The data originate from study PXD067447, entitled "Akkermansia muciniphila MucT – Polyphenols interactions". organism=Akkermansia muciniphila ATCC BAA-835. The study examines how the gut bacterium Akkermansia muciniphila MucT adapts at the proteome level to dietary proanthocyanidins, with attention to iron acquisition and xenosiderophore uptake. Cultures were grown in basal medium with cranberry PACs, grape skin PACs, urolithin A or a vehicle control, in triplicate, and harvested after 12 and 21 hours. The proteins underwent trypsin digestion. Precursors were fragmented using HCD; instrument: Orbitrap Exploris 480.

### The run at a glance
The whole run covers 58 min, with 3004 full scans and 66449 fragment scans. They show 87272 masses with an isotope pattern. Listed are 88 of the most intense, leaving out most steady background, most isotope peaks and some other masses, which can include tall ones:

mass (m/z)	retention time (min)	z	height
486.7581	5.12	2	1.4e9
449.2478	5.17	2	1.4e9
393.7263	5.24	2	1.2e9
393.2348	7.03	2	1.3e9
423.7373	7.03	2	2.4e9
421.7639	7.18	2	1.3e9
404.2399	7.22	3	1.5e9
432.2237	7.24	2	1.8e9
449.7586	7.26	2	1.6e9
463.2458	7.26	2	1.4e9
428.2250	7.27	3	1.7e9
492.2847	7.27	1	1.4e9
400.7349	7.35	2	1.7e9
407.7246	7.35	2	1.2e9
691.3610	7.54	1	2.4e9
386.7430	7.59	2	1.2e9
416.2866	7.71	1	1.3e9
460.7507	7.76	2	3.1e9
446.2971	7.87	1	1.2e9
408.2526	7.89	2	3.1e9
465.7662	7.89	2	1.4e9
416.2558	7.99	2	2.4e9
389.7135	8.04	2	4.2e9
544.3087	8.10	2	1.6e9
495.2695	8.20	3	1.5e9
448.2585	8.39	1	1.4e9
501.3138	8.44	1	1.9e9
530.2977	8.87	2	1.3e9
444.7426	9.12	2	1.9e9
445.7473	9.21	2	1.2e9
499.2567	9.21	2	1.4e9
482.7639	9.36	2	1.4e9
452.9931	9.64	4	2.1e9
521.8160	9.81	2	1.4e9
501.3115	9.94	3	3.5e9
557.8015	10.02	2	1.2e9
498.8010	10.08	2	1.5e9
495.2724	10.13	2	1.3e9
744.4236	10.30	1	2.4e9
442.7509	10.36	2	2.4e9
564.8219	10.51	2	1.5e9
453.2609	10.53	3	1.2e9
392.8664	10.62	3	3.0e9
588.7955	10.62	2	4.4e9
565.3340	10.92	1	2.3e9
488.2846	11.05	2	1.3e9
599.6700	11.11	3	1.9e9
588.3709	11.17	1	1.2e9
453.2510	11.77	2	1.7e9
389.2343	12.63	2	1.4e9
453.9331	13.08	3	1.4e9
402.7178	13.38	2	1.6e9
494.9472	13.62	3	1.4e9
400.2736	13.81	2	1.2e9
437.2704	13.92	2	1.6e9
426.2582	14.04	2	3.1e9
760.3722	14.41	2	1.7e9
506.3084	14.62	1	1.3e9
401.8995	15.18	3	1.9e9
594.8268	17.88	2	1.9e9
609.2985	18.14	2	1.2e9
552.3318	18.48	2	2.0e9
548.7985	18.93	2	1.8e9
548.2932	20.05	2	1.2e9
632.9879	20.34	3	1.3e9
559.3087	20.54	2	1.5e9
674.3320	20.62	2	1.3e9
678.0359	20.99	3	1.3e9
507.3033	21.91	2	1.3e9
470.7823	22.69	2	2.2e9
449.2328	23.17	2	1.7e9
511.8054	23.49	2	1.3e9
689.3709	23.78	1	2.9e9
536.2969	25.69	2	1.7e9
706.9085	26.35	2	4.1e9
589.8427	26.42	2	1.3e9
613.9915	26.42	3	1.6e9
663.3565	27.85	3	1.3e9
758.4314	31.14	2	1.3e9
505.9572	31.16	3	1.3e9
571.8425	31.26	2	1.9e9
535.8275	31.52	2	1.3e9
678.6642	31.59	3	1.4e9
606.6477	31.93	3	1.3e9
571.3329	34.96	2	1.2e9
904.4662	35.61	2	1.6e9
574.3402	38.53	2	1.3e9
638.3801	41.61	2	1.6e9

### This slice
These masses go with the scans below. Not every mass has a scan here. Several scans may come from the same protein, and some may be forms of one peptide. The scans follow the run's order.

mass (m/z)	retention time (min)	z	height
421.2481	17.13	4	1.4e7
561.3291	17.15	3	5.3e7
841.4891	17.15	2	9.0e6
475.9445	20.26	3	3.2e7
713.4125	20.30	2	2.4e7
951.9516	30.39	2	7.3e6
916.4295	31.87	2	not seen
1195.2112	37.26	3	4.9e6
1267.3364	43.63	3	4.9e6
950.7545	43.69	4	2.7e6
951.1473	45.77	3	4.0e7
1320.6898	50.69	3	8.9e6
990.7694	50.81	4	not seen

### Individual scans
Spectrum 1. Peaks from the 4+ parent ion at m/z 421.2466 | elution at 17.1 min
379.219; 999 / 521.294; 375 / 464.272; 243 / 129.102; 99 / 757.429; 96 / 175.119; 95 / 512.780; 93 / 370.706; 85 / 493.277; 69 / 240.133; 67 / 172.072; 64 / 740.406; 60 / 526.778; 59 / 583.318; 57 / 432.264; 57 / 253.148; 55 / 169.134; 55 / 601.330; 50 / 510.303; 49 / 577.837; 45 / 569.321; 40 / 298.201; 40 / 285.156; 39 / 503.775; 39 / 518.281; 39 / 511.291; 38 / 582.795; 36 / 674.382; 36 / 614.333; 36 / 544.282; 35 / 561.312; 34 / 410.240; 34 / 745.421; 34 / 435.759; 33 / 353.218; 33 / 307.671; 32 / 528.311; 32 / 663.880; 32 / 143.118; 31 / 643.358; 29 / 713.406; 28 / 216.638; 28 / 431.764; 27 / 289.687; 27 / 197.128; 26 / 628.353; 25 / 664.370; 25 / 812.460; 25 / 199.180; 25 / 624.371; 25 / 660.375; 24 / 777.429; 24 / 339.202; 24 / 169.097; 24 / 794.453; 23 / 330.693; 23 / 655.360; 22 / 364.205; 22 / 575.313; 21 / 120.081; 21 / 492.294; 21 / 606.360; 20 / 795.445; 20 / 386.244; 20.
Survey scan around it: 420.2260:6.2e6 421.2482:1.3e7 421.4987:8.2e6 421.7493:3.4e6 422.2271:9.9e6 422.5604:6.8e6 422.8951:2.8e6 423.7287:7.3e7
Identified fragments:
y1 +R 175.12
y3 +TR 432.26
y3++ 216.64
y4 +E 561.31
y5 +V 660.38
y5++ 330.69
y6 +P 757.43
y6++ 379.22
y6+++ 253.15
y7++ +I 435.76
y8++ +G 464.27
y9++ +N 521.29
y10++ +L 577.84
y11++ +T 628.35
y12++ +A 663.88
y13++ +V 713.41
b5 528.31
b8 +LNG 812.46
y4-NH3 544.28
y5-NH3 643.36
y6-NH3 740.41
y6-NH3++ 370.71
y9-NH3++ 512.78
y10-NH3++ 569.32
y12-NH3++ 655.36
b2-NH3 240.13
b2-H2O++ 120.08
b3-NH3 339.20
b4-NH3 410.24
b5-H2O 510.30
b5-NH3 511.29
b6-NH3 624.37
b8-H2O 794.45
b8-NH3 795.45
b14-H2O++ 745.42
PV-CO internal 169.13
NG internal 172.07
PV internal 197.13
LNG internal 285.16
PVETR internal 583.32
Peptide matches:
- QKVATLNGIPVETRR	99%
Protein: Transketolase (Amuc_0530, B2UNZ8)

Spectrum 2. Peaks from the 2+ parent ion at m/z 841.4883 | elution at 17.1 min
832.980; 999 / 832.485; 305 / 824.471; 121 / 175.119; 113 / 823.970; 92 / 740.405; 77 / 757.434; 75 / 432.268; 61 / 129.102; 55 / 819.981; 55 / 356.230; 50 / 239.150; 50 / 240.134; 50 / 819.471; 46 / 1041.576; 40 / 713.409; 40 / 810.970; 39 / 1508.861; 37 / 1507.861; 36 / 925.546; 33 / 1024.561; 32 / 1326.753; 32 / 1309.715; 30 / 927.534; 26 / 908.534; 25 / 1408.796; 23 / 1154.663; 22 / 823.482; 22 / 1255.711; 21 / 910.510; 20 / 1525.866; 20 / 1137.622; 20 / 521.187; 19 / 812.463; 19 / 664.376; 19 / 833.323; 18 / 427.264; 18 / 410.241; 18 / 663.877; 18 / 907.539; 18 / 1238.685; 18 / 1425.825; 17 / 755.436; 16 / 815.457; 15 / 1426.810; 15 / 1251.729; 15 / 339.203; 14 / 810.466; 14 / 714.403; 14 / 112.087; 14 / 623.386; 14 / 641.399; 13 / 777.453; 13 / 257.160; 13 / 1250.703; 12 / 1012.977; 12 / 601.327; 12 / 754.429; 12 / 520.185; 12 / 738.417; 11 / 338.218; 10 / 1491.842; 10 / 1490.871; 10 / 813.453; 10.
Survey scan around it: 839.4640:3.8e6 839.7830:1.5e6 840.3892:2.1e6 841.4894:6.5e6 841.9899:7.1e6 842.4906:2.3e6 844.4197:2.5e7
The same neutral mass as scan 1, in a different charge state and at about the same time. Shared peaks include that scan's b8, y1, y3, y6, y12++ and y13++.
Identified fragments:
y1 +R 175.12
y3 +TR 432.27
y6 +PVE 757.43
y8 +GI 927.53
y9 +N 1041.58
y10 +L 1154.66
y11 +T 1255.71
y12 +A 1326.75
y12++ 663.88
y13 +V 1425.83
y13++ 713.41
y14++ +K 777.45
b2 +QK 257.16
b3 +V 356.23
b4 +A 427.26
b6 +TL 641.40
b7 +N 755.44
b8 +G 812.46
b9 +I 925.55
b12 +PVE 1250.70
b14 +TR 1507.86
b14++ 754.43
y6-NH3 740.41
y8-NH3 910.51
y9-NH3 1024.56
y10-NH3 1137.62
y11-NH3 1238.69
y12-NH3 1309.72
y13-NH3 1408.80
b2-H2O 239.15
b2-NH3 240.13
b3-H2O 338.22
b3-NH3 339.20
b4-NH3 410.24
b6-H2O 623.39
b7-NH3 738.42
b9-H2O 907.54
b9-NH3 908.53
parent-H2O++ 832.49
parent-NH3++ 832.98
imm R-NH3 112.09
y12++ isotope 664.38
b14 isotope 1508.86
Peptide matches:
- QKVATLNGIPVETRR	99%
Protein: Transketolase (Amuc_0530, B2UNZ8)

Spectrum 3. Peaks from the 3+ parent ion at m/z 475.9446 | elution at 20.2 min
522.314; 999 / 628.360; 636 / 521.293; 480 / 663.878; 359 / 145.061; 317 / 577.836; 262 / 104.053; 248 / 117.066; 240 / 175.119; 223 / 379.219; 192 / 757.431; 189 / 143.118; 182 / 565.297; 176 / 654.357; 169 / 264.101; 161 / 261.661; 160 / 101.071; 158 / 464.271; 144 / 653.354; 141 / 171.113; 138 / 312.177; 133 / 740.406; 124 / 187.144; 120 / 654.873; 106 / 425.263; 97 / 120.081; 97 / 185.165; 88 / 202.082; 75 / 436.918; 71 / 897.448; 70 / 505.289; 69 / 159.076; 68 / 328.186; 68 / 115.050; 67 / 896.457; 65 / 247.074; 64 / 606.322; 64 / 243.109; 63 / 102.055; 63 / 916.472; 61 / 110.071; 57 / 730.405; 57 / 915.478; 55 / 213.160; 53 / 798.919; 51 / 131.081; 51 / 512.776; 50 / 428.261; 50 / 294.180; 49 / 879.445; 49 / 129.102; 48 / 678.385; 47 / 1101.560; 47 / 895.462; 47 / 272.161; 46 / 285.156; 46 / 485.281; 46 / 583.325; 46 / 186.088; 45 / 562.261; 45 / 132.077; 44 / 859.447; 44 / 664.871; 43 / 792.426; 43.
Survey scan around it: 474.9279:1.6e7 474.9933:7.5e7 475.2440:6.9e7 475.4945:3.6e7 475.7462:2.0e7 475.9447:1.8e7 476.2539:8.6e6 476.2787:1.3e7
Against scan 1, the neutral mass is about 256.15 Da lighter. Recurring here: scan 1's y1, y6, y6++, y8++, y9++, y10++, y11++ and y12++. Shifted by that mass: that scan's b5 to 272.16 (b3 here).
Identified fragments:
y1 +R 175.12
y6 757.43
y6++ 379.22
y8++ +GI 464.27
y9++ +N 521.29
y10++ +L 577.84
y11++ +T 628.36
y12++ +A 663.88
b2 +VA 171.11
b3 +T 272.16
y6-NH3 740.41
y9-NH3++ 512.78
y12-H2O++ 654.87
a2 143.12
LNG internal 285.16
imm E 102.06
Peptide matches:
- VATLNGIPVETRR	99%
Protein: Transketolase (Amuc_0530, B2UNZ8)
Likely also present: SGGTIRPGFEGGQMPLHR, 4+, precursor 474.99. Ions: b2 145.06, b3 202.08, y2 312.18, y3 425.26, y4 522.31, y5 653.35, y8 895.46

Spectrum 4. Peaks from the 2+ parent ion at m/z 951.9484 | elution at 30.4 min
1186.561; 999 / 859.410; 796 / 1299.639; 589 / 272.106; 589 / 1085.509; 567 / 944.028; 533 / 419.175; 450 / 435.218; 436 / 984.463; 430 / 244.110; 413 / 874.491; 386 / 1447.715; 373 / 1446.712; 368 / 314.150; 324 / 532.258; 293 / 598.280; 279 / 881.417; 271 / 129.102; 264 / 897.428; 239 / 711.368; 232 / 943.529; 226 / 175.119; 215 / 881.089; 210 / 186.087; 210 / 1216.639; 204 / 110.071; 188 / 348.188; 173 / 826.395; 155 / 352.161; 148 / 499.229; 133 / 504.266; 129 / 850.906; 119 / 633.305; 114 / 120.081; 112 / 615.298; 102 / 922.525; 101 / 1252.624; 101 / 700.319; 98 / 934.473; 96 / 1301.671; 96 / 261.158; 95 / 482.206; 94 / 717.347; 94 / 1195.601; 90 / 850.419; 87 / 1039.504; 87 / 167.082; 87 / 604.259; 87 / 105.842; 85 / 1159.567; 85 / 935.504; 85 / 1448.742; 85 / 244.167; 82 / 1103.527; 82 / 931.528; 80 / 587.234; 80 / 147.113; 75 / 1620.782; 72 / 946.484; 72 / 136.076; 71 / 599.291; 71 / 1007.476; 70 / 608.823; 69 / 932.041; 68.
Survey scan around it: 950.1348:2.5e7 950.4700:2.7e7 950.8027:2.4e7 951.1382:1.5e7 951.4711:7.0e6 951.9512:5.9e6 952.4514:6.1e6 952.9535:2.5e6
Identified fragments:
y1 +K 147.11
y2 +N 261.16
y3 +S 348.19
y4 +S 435.22
y5 +Y 598.28
y6 +L 711.37
y7 +D 826.40
y8 +A 897.43
y9 +S 984.46
y10 +T 1085.51
y11 +T 1186.56
y12 +L 1299.64
y13 +F 1446.71
y14 +C(+71.04) 1620.78
y15++ +P 859.41
b2 +AN 186.09
b5 +PC(+71.04)F 604.26
b6 +L 717.35
y1-H2O 129.10
y15-H2O++ 850.42
y15-NH3++ 850.91
b5-NH3 587.23
b6-NH3 700.32
PC(+71.04)-CO internal 244.11
PC(+71.04) internal 272.11
PC(+71.04)F internal 419.18
PC(+71.04)FL internal 532.26
PC(+71.04)FLT internal 633.31
imm F 120.08
imm Y 136.08
y13 isotope 1447.72
Peptide matches:
- ANPC(+71.04)FLTTSADLYSSNK	90%
Protein: Transketolase (Amuc_0530, B2UNZ8)

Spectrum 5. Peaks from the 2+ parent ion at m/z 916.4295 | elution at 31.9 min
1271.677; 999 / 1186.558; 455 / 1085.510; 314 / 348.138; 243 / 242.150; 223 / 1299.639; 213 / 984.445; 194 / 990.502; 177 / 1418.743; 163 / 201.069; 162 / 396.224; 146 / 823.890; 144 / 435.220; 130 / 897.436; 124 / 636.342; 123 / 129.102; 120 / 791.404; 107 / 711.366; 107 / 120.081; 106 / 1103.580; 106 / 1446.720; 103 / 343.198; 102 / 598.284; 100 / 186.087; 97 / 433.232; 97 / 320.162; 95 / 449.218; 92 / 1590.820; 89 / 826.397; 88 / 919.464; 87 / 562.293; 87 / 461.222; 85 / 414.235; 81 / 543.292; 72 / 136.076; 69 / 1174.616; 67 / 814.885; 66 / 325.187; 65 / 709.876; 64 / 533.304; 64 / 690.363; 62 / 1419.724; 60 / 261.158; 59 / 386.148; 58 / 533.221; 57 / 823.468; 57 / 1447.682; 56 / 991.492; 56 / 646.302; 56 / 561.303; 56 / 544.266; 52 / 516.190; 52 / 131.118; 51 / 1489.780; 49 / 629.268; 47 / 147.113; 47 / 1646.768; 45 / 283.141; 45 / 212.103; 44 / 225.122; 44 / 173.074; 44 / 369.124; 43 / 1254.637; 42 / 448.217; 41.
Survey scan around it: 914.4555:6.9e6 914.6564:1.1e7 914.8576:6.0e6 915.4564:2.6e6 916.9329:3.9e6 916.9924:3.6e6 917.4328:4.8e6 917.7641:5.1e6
Against scan 4, the neutral mass is about 71.04 Da lighter. Recurring here: scan 4's y5, y6, y7, y8, y10, y11, y12 and y13. Shifted by that mass, divided by the ion's charge: that scan's b5 to 533.22, b6 to 646.30, y15++ to 823.89.
Identified fragments:
y1 +K 147.11
y2 +N 261.16
y4 +SS 435.22
y5 +Y 598.28
y6 +L 711.37
y7 +D 826.40
y8 +A 897.44
y8++ 449.22
y10 +TS 1085.51
y11 +T 1186.56
y12 +L 1299.64
y13 +F 1446.72
y15 +PC 1646.77
y15++ 823.89
b2 +AN 186.09
b3 +P 283.14
b4 +C 386.15
b5 +F 533.22
b6 +L 646.30
y1-H2O 129.10
y15-H2O++ 814.89
b4-NH3 369.12
b5-NH3 516.19
b6-NH3 629.27
PC-CO internal 173.07
PC internal 201.07
NP internal 212.10
PCF internal 348.14
PCFL internal 461.22
imm F 120.08
imm Y 136.08
Peptide matches:
- ANPCFLTTSADLYSSNK	99%
Protein: Transketolase (Amuc_0530, B2UNZ8)

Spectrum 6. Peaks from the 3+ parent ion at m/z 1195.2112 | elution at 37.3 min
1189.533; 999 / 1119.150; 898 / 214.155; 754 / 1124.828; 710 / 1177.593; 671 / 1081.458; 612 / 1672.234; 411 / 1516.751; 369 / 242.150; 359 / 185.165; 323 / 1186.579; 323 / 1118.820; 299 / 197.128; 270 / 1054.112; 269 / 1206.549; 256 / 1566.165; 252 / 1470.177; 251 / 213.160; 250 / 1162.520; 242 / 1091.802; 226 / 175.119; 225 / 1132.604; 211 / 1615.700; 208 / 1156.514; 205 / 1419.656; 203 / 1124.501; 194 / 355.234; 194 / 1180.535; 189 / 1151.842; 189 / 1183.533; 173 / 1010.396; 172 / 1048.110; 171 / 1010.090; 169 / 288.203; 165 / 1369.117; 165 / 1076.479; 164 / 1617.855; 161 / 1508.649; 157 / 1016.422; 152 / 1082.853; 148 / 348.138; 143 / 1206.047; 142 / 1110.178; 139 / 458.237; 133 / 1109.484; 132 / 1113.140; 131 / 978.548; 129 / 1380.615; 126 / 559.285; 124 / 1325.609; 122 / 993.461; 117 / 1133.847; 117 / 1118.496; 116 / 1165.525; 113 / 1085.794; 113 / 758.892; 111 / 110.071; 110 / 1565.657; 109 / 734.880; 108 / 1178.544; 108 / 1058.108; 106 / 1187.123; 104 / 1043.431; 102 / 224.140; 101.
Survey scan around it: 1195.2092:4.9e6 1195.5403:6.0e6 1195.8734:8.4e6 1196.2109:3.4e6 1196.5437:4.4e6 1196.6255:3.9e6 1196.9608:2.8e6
Identified fragments:
y1 +R 175.12
y4 +PEG 458.24
y5 +T 559.29
y9 993.46
y11 +GD 1165.53
y14 +SGA 1380.62
parent-NH3+++ 1189.53
Peptide matches:
- ANPCFLTTSADLYSSNKNYLSGAGDFSAETPEGR	60%
- another sequence or form	40%
Protein: Transketolase (Amuc_0530, B2UNZ8), if the peptide is right

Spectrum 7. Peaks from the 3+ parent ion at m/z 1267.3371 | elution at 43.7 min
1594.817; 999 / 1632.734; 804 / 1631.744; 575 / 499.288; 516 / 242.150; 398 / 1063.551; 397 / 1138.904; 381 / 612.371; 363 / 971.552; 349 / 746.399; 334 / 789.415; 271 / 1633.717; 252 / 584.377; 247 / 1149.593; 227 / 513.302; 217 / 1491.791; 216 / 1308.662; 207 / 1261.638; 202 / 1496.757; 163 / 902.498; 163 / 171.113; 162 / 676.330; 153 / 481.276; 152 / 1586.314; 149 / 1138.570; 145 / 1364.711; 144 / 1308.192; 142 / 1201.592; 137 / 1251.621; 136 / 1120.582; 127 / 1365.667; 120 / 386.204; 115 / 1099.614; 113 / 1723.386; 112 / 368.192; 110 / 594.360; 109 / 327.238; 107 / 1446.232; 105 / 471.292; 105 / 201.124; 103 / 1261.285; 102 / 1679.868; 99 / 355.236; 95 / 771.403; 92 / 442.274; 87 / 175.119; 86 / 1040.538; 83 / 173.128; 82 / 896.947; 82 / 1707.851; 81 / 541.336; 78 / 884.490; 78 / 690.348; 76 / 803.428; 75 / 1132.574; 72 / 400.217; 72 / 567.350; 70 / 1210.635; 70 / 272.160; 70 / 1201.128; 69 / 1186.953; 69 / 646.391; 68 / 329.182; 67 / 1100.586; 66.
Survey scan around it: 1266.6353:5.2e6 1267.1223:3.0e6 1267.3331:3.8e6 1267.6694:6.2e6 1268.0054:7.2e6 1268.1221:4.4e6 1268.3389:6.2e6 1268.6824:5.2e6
Identified fragments:
y1 +R 175.12
y6 646.39
y9 +PVE 971.55
y10 +Q 1099.61
y14 1491.79
y14++ 746.40
y17++ +GED 896.95
y22++ 1132.57
y24++ +TH 1251.62
y26++ +IL 1364.71
y27++ +Y 1446.23
y28++ +T 1496.76
y30++ +PV 1594.82
y32++ +GL 1679.87
y33++ +S 1723.39
y34+++ +L 1186.95
y35+++ +A 1210.64
b2 +VA 171.11
b3 +A 242.15
b4 +L 355.24
b6 +SG 499.29
b7 +L 612.37
y30-NH3++ 1586.31
b6-H2O 481.28
b7-H2O 594.36
a4 327.24
a6 471.29
a7 584.38
LS-CO internal 173.13
LS internal 201.12
ALS internal 272.16
ALSG internal 329.18
Peptide matches:
- VAALSGLPVTYILTHDSVAVGEDGPTHQPVETISGLR	90%
Protein: Transketolase (Amuc_0530, B2UNZ8)
Likely also present: VFTAQELIPGLSMYNGDTYSAQK, 2+, precursor 1267.12. Ions: b6 676.33, b7 789.42, b8 902.50, y15 1631.74

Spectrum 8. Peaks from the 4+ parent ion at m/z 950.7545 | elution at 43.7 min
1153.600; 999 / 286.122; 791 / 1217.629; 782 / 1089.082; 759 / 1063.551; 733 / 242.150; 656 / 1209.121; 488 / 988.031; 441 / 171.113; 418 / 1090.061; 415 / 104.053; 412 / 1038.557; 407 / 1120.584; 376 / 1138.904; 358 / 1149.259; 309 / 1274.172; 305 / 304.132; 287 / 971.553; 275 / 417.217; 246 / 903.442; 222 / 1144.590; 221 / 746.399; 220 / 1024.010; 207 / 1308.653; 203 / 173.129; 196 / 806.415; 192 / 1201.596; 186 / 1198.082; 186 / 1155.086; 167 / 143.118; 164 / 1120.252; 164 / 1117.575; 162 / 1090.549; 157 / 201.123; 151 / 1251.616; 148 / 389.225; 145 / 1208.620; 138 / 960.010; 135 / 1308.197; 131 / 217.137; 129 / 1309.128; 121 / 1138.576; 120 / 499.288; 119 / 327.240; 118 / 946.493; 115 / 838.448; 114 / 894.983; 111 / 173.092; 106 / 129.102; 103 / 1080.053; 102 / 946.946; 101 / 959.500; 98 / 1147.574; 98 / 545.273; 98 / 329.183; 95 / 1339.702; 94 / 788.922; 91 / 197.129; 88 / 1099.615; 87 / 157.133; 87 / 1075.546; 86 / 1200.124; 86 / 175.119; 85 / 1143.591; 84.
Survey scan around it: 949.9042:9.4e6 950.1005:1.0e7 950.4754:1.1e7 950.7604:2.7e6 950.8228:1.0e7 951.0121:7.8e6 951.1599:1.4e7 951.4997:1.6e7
Same neutral mass as scan 7, at another charge and at about the same time. The peaks in common include that scan's b2, b3, b6, y1, y9, y10, y14++ and y24++.
Identified fragments:
y1 +R 175.12
y9 971.55
y10 +Q 1099.62
y14++ 746.40
y24++ 1251.62
y30+++ 1063.55
y32+++ +GL 1120.25
y33+++ +S 1149.26
b2 +VA 171.11
b3 +A 242.15
b6 +LSG 499.29
a2 143.12
ALSG internal 329.18
y32+++ isotope 1120.58
Peptide matches:
- VAALSGLPVTYILTHDSVAVGEDGPTHQPVETISGLR	90%
Protein: Transketolase (Amuc_0530, B2UNZ8)

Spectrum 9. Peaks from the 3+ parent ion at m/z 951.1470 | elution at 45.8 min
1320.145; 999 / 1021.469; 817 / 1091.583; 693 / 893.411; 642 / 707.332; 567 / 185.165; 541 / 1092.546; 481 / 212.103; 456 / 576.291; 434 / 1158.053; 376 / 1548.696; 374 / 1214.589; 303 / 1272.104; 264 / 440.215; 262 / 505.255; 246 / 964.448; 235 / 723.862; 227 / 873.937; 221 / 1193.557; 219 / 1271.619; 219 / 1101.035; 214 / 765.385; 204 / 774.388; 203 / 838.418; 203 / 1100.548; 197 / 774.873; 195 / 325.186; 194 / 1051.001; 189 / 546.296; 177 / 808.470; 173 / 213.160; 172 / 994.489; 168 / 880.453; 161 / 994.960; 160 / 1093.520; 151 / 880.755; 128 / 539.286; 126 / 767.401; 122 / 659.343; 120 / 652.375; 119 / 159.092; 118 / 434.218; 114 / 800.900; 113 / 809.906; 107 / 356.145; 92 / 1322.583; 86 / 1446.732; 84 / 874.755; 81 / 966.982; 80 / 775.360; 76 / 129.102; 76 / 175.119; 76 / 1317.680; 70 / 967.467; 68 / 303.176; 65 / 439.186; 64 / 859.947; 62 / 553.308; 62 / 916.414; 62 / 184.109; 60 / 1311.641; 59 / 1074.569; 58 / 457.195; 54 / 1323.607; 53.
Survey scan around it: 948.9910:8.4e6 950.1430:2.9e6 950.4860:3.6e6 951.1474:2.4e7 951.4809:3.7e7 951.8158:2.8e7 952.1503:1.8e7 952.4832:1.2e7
Identified fragments:
y1 +R 175.12
y2 +Q 303.18
y3 +M 434.22
y4 +A 505.26
y5 +A 576.29
y6 +M 707.33
y7 +W 893.41
y8 +A 964.45
y9 +G 1021.47
y11 +TA 1193.56
y12 +E 1322.58
y14 +PE 1548.70
y17++ +PAD 916.41
y19++ +IR 1051.00
y20++ +V 1100.55
y21++ +D 1158.05
y22++ +L 1214.59
y23++ +N 1271.62
y24++ +P 1320.15
b2 +VI 213.16
a2 185.17
PN-CO internal 184.11
PN internal 212.10
IPN internal 325.19
PEE internal 356.15
PNLD internal 440.22
PEET internal 457.20
PNLDV internal 539.29
imm W 159.09
Peptide matches:
- VIPNLDVIRPADPEETAGAWMAAMQR	99%
Protein: Transketolase (Amuc_0530, B2UNZ8)

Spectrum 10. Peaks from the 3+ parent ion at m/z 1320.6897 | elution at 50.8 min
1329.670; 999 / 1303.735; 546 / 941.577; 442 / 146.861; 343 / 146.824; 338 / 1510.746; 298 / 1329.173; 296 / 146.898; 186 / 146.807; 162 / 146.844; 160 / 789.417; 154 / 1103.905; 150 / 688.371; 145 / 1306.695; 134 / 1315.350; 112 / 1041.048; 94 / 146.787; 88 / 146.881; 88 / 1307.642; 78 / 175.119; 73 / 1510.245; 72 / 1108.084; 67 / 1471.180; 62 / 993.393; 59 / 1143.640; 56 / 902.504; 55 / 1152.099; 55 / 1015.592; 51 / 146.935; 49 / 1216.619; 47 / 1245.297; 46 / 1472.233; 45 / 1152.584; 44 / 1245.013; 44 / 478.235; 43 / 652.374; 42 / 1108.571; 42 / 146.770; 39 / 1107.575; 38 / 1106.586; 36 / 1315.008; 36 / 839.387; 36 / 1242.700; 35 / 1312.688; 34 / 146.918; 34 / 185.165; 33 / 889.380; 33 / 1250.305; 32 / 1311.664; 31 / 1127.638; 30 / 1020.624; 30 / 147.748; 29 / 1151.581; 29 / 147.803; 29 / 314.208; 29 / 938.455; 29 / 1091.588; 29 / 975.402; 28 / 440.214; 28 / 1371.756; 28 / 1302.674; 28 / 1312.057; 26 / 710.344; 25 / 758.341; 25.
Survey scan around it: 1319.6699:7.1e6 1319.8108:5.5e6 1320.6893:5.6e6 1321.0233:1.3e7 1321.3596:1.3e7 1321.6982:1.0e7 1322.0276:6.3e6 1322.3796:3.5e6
Identified fragments:
y1 +R 175.12
y9 941.58
y11 +AD 1127.64
y22++ 1151.58
y25++ +PEE 1329.17
b6 652.37
b9 +VIR 1020.62
b12 +PAD 1303.74
b28++ 1510.25
a2 185.17
parent-NH3+++ 1315.01
PNLD internal 440.21
parent-NH3+++ isotope 1315.35
Peptide matches:
- VIPNLDVIRPADPEETAGAWMAAMQRADGPTALILTR	60%
- another sequence or form	40%
Protein: Transketolase (Amuc_0530, B2UNZ8), if the peptide is right

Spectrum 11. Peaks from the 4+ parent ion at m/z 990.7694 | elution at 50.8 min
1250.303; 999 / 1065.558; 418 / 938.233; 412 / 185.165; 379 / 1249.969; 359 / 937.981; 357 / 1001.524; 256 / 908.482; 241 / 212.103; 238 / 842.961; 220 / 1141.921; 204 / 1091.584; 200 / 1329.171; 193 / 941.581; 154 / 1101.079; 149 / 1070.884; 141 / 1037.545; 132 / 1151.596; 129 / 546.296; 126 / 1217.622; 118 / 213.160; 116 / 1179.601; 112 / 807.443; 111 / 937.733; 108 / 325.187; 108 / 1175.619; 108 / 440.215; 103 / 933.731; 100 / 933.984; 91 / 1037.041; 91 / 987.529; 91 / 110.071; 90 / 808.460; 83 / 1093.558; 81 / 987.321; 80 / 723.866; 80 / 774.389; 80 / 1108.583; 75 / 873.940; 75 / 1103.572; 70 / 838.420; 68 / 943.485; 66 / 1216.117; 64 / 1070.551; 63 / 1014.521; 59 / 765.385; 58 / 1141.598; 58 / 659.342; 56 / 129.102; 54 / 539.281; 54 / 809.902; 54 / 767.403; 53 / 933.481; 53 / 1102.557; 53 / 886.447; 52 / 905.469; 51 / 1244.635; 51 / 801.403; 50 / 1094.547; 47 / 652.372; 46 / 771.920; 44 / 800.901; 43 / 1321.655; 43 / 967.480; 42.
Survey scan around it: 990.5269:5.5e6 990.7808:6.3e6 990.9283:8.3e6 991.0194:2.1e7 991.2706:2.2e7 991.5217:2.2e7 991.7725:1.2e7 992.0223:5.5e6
Identified fragments:
y9 941.58
y14++ 771.92
y15++ +A 807.44
y16++ +A 842.96
y17++ +M 908.48
y18++ +W 1001.52
y19++ +A 1037.04
y20++ +G 1065.56
y21++ +A 1101.08
y22++ +T 1151.60
y23++ +E 1216.12
y25++ +PE 1329.17
y25+++ 886.45
y30+++ 1070.55
y31+++ +V 1103.57
y32+++ +D 1141.92
y33+++ +L 1179.60
y34+++ +N 1217.62
y35+++ +P 1249.97
y35++++ 937.73
b2 +VI 213.16
b6 652.37
a2 185.17
PN internal 212.10
IPN internal 325.19
PNLD internal 440.22
PNLDV internal 539.28
y35++++ isotope 937.98
y35++++ 2nd isotope 938.23
y19++ isotope 1037.55
y30+++ isotope 1070.88
y35+++ isotope 1250.30
Peptide matches:
- VIPNLDVIRPADPEETAGAWMAAMQRADGPTALILTR	99%
Protein: Transketolase (Amuc_0530, B2UNZ8)

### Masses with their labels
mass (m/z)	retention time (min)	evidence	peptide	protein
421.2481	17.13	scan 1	QKVATLNGIPVETRR	Transketolase (B2UNZ8)
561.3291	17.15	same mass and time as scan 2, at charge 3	QKVATLNGIPVETRR	Transketolase (B2UNZ8)
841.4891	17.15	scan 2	QKVATLNGIPVETRR	Transketolase (B2UNZ8)
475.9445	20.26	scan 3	VATLNGIPVETRR	Transketolase (B2UNZ8)
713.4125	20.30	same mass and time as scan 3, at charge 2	VATLNGIPVETRR	Transketolase (B2UNZ8)
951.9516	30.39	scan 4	ANPC(+71.04)FLTTSADLYSSNK	Transketolase (B2UNZ8)
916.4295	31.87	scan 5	ANPCFLTTSADLYSSNK	Transketolase (B2UNZ8)
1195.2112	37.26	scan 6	ANPCFLTTSADLYSSNKNYLSGAGDFSAETPEGR (uncertain)	Transketolase (B2UNZ8), if the peptide is right
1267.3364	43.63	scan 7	VAALSGLPVTYILTHDSVAVGEDGPTHQPVETISGLR	Transketolase (B2UNZ8)
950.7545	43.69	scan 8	VAALSGLPVTYILTHDSVAVGEDGPTHQPVETISGLR	Transketolase (B2UNZ8)
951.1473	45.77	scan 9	VIPNLDVIRPADPEETAGAWMAAMQR	Transketolase (B2UNZ8)
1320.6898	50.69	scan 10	VIPNLDVIRPADPEETAGAWMAAMQRADGPTALILTR (uncertain)	Transketolase (B2UNZ8), if the peptide is right
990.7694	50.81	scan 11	VIPNLDVIRPADPEETAGAWMAAMQRADGPTALILTR	Transketolase (B2UNZ8)

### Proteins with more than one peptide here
- Scans 1, 2, 3, 4, 5, 7, 8, 9 and 11: 6 peptides of Transketolase (Amuc_0530, B2UNZ8). These scans cover residues 383-399 and 460-548 of its 677 residues. Scans 6 and 10 may belong here too.